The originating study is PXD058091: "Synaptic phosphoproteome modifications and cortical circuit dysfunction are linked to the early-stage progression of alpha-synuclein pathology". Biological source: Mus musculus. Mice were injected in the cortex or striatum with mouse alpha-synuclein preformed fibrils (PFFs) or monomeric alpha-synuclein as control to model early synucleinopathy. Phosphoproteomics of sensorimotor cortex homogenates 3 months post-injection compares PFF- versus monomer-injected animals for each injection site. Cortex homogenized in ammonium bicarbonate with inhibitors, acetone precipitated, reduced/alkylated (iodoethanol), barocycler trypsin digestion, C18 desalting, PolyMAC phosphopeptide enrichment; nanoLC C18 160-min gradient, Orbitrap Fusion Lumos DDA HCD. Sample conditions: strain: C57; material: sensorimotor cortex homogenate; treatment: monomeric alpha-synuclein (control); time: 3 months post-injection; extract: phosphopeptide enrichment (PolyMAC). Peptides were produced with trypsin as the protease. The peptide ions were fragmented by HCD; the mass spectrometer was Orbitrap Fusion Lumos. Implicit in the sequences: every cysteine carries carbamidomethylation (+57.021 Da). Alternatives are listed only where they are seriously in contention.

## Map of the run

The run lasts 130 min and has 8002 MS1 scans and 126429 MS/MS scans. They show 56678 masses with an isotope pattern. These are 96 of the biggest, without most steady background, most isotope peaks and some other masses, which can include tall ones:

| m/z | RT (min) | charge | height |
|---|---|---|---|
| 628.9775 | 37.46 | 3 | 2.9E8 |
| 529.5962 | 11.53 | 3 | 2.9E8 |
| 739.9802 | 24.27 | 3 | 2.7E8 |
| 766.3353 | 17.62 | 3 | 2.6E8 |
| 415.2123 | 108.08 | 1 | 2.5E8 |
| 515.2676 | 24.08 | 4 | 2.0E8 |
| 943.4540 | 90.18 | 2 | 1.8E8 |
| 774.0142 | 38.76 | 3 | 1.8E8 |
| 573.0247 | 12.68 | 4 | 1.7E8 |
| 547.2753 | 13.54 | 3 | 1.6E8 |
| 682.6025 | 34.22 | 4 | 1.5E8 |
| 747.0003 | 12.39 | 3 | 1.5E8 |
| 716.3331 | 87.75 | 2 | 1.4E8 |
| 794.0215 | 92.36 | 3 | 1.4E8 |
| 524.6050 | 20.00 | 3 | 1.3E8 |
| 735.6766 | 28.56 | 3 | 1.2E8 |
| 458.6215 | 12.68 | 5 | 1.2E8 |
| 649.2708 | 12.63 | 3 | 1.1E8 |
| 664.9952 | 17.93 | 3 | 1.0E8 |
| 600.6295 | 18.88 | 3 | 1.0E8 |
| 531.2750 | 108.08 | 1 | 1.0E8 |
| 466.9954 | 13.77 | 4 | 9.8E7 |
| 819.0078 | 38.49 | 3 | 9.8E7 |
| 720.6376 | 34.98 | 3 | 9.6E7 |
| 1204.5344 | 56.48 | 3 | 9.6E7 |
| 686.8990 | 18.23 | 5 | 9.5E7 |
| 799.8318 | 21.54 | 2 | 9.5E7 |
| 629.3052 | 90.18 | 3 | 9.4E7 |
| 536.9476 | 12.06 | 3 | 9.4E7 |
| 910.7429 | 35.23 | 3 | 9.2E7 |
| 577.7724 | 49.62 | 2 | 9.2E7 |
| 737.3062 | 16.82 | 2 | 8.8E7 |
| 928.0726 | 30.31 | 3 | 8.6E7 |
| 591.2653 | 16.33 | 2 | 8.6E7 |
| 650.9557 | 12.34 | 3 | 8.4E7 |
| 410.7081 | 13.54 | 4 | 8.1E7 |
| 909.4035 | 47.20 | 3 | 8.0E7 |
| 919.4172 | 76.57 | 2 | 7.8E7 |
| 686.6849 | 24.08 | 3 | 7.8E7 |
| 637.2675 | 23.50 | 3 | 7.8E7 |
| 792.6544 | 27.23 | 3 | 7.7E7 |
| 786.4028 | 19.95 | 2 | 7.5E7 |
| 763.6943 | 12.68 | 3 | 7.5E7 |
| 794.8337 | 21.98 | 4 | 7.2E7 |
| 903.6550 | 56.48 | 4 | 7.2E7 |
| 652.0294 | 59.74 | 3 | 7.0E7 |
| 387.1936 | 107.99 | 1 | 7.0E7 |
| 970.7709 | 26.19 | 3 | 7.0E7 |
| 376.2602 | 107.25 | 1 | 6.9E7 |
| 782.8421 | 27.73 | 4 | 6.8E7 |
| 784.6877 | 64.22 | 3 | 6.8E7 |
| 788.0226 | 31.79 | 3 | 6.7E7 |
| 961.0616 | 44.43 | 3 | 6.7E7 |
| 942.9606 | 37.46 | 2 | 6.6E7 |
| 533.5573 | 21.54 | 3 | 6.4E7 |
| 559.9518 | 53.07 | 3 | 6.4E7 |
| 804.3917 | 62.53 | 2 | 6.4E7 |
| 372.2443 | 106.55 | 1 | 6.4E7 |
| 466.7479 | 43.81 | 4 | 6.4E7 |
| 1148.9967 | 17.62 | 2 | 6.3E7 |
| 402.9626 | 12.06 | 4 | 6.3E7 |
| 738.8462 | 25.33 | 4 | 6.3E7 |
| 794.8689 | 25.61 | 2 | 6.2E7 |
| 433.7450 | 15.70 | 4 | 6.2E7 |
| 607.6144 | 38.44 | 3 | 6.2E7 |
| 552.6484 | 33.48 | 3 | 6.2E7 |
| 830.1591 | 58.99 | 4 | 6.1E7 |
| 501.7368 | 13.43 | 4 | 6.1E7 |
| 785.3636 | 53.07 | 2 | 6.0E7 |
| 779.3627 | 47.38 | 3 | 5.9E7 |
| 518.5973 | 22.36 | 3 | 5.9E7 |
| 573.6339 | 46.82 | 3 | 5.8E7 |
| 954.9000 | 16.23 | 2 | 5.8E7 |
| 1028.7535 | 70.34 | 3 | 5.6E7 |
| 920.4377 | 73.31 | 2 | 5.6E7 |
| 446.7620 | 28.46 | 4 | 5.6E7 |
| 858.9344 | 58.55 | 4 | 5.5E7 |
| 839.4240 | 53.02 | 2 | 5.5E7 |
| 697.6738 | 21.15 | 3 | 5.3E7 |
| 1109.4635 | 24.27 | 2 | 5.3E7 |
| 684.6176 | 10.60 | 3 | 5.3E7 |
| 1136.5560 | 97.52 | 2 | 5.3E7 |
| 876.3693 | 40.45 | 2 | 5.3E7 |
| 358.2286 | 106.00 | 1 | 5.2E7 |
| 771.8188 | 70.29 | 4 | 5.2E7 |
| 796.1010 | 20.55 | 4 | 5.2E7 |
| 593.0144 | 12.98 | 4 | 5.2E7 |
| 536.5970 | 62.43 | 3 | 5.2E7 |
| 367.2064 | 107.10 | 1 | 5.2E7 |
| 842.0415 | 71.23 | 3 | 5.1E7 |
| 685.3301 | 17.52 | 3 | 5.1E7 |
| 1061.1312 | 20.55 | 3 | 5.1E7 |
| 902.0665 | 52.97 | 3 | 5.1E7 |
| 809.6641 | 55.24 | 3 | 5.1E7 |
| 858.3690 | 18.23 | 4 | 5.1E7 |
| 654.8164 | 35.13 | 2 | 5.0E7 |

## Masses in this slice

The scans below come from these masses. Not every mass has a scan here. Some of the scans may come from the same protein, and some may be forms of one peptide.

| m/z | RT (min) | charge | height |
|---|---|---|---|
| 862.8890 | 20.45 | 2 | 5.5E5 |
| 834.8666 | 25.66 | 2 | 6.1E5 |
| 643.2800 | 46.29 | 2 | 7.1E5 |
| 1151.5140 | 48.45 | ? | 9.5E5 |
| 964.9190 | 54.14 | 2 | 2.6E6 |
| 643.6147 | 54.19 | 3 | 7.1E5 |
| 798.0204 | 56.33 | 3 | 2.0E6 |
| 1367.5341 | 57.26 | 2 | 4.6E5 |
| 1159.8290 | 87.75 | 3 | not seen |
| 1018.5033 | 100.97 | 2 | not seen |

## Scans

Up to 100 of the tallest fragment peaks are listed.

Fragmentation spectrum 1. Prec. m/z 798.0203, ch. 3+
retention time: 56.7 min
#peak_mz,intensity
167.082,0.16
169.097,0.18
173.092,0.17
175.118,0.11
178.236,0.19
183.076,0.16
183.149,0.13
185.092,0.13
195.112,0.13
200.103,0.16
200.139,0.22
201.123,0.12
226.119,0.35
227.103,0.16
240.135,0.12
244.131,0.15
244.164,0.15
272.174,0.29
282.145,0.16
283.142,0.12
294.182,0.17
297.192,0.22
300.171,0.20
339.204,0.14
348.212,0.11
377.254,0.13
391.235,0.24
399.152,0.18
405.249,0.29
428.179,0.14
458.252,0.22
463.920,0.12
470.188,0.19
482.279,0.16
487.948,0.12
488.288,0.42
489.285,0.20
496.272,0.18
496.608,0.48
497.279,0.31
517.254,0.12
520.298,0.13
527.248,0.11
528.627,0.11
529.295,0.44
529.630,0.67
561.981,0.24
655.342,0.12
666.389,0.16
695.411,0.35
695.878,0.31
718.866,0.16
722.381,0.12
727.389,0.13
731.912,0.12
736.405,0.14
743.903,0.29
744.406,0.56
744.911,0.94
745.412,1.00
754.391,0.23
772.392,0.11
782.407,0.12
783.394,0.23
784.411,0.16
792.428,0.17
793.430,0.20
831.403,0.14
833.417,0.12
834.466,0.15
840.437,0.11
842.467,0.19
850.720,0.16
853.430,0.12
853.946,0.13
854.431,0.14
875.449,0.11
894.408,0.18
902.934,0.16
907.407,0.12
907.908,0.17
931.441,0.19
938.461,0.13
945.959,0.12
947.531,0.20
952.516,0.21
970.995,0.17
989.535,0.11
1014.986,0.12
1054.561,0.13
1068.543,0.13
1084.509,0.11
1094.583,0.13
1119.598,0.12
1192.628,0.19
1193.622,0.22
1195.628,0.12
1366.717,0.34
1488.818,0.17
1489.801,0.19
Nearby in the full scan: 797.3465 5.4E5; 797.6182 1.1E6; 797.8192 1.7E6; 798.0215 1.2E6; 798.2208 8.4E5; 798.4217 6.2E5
Hits: unknown

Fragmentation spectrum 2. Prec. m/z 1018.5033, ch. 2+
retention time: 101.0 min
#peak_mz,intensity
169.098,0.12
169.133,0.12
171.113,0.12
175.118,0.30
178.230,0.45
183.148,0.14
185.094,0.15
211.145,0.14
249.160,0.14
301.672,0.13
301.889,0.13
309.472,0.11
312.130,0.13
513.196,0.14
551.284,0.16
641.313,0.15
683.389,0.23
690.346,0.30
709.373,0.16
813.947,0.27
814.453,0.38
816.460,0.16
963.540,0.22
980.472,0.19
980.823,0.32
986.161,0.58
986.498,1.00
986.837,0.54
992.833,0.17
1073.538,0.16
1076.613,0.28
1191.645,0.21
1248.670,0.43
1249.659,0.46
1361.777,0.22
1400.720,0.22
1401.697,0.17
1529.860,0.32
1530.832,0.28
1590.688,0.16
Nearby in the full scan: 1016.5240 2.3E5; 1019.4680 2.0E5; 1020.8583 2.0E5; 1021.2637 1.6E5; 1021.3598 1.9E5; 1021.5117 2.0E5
Hits: no reliable match

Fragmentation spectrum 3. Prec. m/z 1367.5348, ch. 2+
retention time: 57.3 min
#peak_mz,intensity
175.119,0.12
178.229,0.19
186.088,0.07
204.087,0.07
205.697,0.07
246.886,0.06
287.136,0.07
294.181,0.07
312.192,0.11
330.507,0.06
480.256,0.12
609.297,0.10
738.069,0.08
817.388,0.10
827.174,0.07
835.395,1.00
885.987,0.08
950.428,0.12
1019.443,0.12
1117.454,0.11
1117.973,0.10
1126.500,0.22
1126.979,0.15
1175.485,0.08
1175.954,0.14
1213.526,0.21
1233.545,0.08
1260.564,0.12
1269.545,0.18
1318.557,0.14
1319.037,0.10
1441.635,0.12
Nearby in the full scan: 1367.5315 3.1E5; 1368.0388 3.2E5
Hits: {"GQTPLTEGS(+79.97)EDLDGHS(+79.97)DPEESFAR": "toss-up", "GQTPLT(+79.97)EGSEDLDGHS(+79.97)DPEESFAR": "long shot"}
From: Reticulophagy regulator 3 (Retreg3, Q9CQV4)
Peak labels under the best match:
* 175.12 = y1 +R
* 480.26 = y4 +SFA
* 609.30 = y5 +E
* 835.40 = y7 +PE
* 950.43 = y8 +D
* 1175.95 = y20²⁺
* 186.09 = b2 +GQ
* 287.14 = b3 +T
* 817.39 = y7-H2O
* 1019.44 = y9-H3PO4
* 1213.53 = y11-H3PO4
* 1441.64 = y13-H3PO4
* 1175.49 = y21-H3PO4²⁺
* 1318.56 = p-H3PO4²⁺
* 294.18 = int. TPL-H2O
* 312.19 = int. TPL

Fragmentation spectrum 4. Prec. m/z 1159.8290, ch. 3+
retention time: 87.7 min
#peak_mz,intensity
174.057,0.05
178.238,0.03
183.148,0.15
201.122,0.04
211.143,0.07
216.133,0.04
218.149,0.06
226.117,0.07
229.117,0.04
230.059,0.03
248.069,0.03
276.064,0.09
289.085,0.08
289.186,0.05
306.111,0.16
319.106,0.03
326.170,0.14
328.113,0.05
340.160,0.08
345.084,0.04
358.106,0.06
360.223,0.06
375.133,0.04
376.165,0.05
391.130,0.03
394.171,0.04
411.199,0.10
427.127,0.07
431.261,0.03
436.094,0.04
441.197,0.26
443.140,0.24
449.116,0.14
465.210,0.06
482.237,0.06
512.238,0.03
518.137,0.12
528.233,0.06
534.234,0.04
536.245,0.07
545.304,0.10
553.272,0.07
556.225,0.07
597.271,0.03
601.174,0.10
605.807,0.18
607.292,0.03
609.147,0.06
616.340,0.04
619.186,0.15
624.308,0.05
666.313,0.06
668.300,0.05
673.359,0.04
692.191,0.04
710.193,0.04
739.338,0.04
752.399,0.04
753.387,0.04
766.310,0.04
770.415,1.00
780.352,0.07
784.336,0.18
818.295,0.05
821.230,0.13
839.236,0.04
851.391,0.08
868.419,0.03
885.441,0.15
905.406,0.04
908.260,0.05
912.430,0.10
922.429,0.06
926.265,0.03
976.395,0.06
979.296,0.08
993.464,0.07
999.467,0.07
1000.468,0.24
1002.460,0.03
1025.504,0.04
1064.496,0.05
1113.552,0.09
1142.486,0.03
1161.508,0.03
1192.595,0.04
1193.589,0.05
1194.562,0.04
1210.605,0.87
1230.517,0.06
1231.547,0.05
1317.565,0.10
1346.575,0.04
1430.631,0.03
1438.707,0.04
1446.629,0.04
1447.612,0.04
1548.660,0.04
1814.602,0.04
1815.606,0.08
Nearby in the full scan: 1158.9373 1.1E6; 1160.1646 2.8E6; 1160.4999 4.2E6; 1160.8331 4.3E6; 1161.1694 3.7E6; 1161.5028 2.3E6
Hits: not identified

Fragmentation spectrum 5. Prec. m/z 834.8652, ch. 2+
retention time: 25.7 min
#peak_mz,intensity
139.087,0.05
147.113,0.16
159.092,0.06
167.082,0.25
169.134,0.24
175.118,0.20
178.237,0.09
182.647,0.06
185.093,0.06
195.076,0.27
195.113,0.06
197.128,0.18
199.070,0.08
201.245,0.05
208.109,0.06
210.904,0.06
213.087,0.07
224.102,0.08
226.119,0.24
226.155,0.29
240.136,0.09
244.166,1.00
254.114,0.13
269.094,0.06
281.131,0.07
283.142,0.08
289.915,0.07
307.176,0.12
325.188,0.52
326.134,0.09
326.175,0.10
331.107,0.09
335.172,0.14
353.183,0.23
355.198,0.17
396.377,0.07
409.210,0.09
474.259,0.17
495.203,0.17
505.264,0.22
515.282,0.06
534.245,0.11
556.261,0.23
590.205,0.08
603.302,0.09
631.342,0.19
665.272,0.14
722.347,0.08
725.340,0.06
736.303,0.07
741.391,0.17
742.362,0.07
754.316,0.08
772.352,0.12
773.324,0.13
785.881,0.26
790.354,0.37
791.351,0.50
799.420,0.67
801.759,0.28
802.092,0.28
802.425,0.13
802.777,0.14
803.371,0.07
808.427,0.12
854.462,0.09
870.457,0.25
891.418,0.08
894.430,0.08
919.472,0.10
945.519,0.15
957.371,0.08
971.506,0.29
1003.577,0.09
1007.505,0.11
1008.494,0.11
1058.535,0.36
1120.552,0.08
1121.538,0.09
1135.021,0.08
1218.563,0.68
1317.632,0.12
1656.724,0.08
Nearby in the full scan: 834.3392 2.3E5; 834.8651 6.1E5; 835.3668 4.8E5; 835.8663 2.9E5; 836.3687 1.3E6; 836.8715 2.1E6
Hits: {"SS(+79.97)PVCSTAPVETEPK": "very likely", "S(+79.97)SPVCSTAPVETEPK": "long shot"}
From: Autophagy-related protein 2 homolog B (Atg2b, Q80XK6)
Peak labels under the best match:
* 147.11 = y1 +K
* 244.17 = y2 +P
* 474.26 = y4 +TE
* 603.30 = y5 +E
* 799.42 = y7 +PV
* 870.46 = y8 +A
* 971.51 = y9 +T
* 1058.54 = y10 +S
* 1218.56 = y11 +C
* 1317.63 = y12 +V
* 791.35 = y14²⁺ +S(+79.97)P
* 226.16 = y2-H2O
* 355.20 = y3-H2O
* 742.36 = y14-H3PO4²⁺
* 254.11 = b3-H3PO4
* 353.18 = b4-H3PO4
* 785.88 = p-H3PO4²⁺
* 556.26 = int. PVETE

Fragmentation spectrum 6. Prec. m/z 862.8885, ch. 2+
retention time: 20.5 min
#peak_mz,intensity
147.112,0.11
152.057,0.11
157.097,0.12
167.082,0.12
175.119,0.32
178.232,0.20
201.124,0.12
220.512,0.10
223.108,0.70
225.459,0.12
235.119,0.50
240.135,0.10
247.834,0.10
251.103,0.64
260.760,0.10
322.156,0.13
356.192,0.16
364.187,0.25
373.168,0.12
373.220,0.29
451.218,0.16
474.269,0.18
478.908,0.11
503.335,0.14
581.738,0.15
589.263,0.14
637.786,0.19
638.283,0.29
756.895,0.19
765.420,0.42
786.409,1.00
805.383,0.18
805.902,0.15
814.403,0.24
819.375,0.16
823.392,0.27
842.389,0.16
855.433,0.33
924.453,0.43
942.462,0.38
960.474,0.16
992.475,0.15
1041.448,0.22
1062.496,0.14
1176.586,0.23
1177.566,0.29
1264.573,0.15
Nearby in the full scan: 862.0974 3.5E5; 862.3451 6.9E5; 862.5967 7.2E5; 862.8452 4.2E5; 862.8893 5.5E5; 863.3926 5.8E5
Hits: {"SYISPHSS(+79.97)PSQTPTR": "near certain"}
From: a variant or close relative of Autophagy-related protein 2 homolog B (Atg2b, Q80XK6)
Peak labels:
* 175.12 = y1 +R
* 373.22 = y3 +PT
* 474.27 = y4 +T
* 786.41 = y7 +PSQ
* 589.26 = y10²⁺ +HSS(+79.97)
* 637.79 = y11²⁺ +P
* 819.38 = y14²⁺ +YIS
* 251.10 = b2 +SY
* 364.19 = b3 +I
* 451.22 = b4 +S
* 356.19 = y3-NH3
* 855.43 = y8-H3PO4
* 942.46 = y9-H3PO4
* 1176.59 = y11-H3PO4
* 223.11 = a2
* 201.12 = int. IS
* 235.12 = int. PH
* 638.28 = y11²⁺+i

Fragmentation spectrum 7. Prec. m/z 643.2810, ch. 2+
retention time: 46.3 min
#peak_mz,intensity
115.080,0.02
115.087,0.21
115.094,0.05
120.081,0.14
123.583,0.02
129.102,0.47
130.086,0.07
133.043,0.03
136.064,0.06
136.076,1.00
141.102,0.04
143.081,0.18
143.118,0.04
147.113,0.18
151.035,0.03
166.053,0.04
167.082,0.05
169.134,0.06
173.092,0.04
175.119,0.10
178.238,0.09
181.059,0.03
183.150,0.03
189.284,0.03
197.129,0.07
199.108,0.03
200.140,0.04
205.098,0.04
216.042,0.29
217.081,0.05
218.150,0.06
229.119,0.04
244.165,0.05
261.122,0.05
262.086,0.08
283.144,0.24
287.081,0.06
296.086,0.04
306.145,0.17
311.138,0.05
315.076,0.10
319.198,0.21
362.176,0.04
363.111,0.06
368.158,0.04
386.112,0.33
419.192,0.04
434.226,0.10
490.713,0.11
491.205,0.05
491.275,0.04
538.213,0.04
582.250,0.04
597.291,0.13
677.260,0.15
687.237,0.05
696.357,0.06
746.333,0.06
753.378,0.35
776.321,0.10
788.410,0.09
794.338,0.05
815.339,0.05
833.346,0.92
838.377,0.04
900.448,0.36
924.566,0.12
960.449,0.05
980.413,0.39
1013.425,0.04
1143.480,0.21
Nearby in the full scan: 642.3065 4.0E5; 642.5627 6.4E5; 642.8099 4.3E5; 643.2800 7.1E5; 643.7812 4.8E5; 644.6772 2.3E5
Hits: {"AAYFGVY(+79.97)DTAK": "very likely", "AAY(+79.97)FGVYDTAK": "long shot"}
From: ADP/ATP translocase 1 (Slc25a4, P48962)
Peak labels under the best match:
* 147.11 = y1 +K
* 218.15 = y2 +A
* 319.20 = y3 +T
* 434.23 = y4 +D
* 677.26 = y5 +Y(+79.97)
* 776.32 = y6 +V
* 833.35 = y7 +G
* 980.41 = y8 +F
* 490.71 = y8²⁺
* 1143.48 = y9 +Y
* 143.08 = b2 +AA
* 306.15 = b3 +Y
* 129.10 = y1-H2O
* 130.09 = y1-NH3
* 200.14 = y2-H2O
* 815.34 = y7-H2O
* 115.09 = a2
* 173.09 = int. TA
* 205.10 = int. FG
* 217.08 = int. DT
* 283.14 = int. YF-CO
* 311.14 = int. YF
* 368.16 = int. YFG
* 120.08 = imm. F
* 136.08 = imm. Y
* 216.04 = imm. Y(ph)

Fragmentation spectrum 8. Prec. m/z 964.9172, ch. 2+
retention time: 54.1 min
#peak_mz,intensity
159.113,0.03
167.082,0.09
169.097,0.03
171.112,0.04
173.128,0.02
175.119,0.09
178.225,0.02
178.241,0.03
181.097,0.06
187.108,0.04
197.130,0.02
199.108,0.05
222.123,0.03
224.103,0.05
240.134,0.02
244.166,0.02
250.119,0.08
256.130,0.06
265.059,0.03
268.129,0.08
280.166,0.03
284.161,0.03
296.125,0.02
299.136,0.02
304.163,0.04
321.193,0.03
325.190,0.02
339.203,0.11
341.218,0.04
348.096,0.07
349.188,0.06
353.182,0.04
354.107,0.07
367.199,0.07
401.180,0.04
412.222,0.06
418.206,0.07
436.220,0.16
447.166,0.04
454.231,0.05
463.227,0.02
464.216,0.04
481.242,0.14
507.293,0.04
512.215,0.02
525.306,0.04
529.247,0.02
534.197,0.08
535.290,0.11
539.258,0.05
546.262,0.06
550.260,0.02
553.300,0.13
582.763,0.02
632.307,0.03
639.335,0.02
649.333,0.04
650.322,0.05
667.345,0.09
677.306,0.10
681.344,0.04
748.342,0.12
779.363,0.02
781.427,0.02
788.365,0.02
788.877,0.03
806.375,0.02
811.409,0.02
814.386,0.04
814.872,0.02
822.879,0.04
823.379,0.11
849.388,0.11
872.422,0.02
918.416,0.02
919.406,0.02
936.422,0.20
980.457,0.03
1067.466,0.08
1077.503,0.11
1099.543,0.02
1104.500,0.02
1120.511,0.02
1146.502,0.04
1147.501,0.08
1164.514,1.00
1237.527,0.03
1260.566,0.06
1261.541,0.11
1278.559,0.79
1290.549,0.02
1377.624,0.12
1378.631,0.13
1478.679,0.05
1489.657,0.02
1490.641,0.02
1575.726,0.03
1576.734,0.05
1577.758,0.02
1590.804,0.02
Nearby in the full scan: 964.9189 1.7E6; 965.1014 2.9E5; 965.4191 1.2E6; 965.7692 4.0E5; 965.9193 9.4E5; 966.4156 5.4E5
Hits: {"SVS(+79.97)PTVNPMSTAMQNER": "near certain"}
From: Bone morphogenetic protein receptor type-2 (Bmpr2, O35607)
Peak labels:
* 175.12 = y1 +R
* 304.16 = y2 +E
* 418.21 = y3 +N
* 546.26 = y4 +Q
* 677.31 = y5 +M
* 748.34 = y6 +A
* 849.39 = y7 +T
* 936.42 = y8 +S
* 1067.47 = y9 +M
* 1164.51 = y10 +P
* 582.76 = y10²⁺
* 1278.56 = y11 +N
* 1377.62 = y12 +V
* 1478.68 = y13 +T
* 1575.73 = y14 +P
* 788.37 = y14²⁺
* 187.11 = b2 +SV
* 354.11 = b3 +S(+79.97)
* 401.18 = y3-NH3
* 918.42 = y8-H2O
* 919.41 = y8-NH3
* 1146.50 = y10-H2O
* 1147.50 = y10-NH3
* 1261.54 = y11-NH3
* 779.36 = y14-H2O²⁺
* 822.88 = y15-H3PO4²⁺
* 872.42 = y16-H3PO4²⁺
* 169.10 = b2-H2O
* 256.13 = b3-H3PO4
* 353.18 = b4-H3PO4
* 454.23 = b5-H3PO4
* 534.20 = b5-H2O
* 553.30 = b6-H3PO4
* 667.35 = b7-H3PO4
* 159.11 = a2
* 171.11 = int. PT-CO
* 181.10 = int. PT-H2O
* 199.11 = int. PT
* 265.06 = int. S(+79.97)P
* 412.22 = int. PTVN
* 1378.63 = y12+i
* 1576.73 = y14+i

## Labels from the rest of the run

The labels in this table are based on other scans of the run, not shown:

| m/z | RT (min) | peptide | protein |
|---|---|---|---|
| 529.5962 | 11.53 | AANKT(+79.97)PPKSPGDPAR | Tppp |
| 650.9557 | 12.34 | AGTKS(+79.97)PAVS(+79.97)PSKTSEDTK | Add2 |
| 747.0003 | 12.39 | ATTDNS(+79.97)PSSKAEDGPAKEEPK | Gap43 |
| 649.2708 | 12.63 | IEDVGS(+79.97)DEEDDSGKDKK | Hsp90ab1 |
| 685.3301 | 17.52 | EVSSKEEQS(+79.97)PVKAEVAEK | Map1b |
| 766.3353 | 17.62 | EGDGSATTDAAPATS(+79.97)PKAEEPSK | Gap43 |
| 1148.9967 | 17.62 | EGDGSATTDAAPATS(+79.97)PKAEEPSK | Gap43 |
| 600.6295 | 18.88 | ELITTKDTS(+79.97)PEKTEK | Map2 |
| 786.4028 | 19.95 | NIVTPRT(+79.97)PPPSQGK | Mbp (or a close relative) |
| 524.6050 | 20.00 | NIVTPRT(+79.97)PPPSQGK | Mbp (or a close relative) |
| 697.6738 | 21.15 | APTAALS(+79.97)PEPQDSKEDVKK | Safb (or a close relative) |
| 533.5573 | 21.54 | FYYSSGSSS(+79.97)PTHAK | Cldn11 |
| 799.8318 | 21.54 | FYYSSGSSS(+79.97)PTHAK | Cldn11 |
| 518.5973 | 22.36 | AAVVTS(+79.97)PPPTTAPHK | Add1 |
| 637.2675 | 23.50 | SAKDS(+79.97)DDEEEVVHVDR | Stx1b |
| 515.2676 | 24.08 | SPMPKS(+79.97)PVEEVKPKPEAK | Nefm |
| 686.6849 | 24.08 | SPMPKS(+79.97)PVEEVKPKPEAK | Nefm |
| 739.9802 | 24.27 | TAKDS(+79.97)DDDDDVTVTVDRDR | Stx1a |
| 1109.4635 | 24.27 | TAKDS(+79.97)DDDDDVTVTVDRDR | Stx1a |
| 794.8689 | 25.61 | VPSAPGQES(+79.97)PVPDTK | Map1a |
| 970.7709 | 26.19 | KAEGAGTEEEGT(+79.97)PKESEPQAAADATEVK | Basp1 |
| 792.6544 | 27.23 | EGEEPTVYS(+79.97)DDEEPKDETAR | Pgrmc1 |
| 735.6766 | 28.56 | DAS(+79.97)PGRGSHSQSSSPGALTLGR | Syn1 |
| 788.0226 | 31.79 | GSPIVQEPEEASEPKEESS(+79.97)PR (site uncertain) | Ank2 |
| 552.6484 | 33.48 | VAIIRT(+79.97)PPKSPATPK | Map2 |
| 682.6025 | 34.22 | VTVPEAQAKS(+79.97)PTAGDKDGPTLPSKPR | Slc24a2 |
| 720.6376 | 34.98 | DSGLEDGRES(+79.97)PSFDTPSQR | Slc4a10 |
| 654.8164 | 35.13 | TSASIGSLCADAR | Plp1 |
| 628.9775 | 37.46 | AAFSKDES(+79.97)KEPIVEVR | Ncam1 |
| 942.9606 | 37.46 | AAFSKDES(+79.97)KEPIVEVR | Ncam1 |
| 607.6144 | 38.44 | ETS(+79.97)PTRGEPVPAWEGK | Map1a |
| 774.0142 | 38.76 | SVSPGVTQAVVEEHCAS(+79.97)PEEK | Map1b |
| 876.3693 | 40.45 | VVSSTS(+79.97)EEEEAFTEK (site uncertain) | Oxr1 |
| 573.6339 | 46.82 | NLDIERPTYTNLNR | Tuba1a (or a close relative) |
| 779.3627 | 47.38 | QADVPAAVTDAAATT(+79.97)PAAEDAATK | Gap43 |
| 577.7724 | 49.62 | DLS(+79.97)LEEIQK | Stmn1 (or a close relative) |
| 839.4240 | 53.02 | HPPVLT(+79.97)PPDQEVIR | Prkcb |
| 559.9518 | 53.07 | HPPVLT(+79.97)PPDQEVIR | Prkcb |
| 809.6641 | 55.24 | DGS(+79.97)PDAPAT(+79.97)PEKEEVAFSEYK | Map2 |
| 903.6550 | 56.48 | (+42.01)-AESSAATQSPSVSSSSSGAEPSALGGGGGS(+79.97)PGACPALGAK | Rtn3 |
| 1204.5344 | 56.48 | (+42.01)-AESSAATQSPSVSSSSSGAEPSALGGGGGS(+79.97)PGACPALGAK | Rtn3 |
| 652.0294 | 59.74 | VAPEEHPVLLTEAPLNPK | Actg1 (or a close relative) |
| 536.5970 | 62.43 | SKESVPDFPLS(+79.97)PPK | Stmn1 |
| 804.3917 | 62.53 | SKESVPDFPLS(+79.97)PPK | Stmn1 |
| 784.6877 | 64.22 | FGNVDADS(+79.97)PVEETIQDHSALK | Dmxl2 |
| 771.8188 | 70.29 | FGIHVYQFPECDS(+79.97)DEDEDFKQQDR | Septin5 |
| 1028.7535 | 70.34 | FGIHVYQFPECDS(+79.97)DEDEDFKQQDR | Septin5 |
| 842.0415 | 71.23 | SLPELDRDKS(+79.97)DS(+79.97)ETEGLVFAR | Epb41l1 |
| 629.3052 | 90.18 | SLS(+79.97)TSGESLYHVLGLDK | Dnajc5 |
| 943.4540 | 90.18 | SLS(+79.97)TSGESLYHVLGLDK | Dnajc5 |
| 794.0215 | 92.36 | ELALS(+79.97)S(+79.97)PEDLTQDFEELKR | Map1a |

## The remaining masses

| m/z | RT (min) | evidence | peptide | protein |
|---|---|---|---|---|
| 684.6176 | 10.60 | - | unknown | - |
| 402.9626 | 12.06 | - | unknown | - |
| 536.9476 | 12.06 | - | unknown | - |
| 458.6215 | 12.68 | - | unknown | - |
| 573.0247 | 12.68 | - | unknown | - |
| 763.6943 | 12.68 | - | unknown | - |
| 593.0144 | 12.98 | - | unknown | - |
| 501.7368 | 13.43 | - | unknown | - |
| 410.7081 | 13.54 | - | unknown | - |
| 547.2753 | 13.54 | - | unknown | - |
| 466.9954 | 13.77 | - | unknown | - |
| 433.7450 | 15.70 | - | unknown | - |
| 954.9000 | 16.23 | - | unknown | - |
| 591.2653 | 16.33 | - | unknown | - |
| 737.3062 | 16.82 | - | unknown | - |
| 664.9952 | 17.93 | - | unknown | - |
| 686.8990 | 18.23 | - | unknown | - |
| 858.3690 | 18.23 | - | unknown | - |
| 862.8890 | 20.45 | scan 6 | SYISPHSS(+79.97)PSQTPTR | a variant or close relative of Atg2b |
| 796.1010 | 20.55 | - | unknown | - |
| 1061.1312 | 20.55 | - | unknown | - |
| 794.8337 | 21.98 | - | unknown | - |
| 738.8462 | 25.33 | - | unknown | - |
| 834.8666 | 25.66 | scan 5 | SS(+79.97)PVCSTAPVETEPK (site uncertain) | Atg2b |
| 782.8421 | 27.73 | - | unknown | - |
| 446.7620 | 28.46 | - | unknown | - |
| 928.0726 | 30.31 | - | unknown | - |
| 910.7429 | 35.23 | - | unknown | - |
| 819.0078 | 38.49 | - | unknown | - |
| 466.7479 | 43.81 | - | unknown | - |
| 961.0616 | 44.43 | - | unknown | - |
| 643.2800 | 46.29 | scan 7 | AAYFGVY(+79.97)DTAK (site uncertain) | Slc25a4 |
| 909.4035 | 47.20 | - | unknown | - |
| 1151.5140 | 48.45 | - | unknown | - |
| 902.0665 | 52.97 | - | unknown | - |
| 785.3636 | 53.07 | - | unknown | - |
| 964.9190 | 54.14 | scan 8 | SVS(+79.97)PTVNPMSTAMQNER | Bmpr2 |
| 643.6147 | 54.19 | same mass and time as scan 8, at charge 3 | SVS(+79.97)PTVNPMSTAMQNER | Bmpr2 |
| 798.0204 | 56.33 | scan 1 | unknown | - |
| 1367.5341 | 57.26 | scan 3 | GQTPLTEGS(+79.97)EDLDGHS(+79.97)DPEESFAR (site uncertain) | Retreg3 |
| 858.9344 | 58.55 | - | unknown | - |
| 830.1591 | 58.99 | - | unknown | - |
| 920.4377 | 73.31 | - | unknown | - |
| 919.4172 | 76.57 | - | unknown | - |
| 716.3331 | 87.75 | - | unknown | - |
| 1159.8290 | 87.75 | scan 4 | unknown | - |
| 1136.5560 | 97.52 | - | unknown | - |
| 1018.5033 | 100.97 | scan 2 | unknown | - |
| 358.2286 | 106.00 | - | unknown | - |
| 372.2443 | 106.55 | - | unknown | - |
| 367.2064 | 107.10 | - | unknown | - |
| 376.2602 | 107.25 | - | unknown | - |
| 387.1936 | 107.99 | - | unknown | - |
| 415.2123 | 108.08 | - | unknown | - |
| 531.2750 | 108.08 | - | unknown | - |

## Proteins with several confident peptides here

- Scans 5 and 6: 2 peptides of Autophagy-related protein 2 homolog B (Atg2b, Q80XK6) or of its close relatives.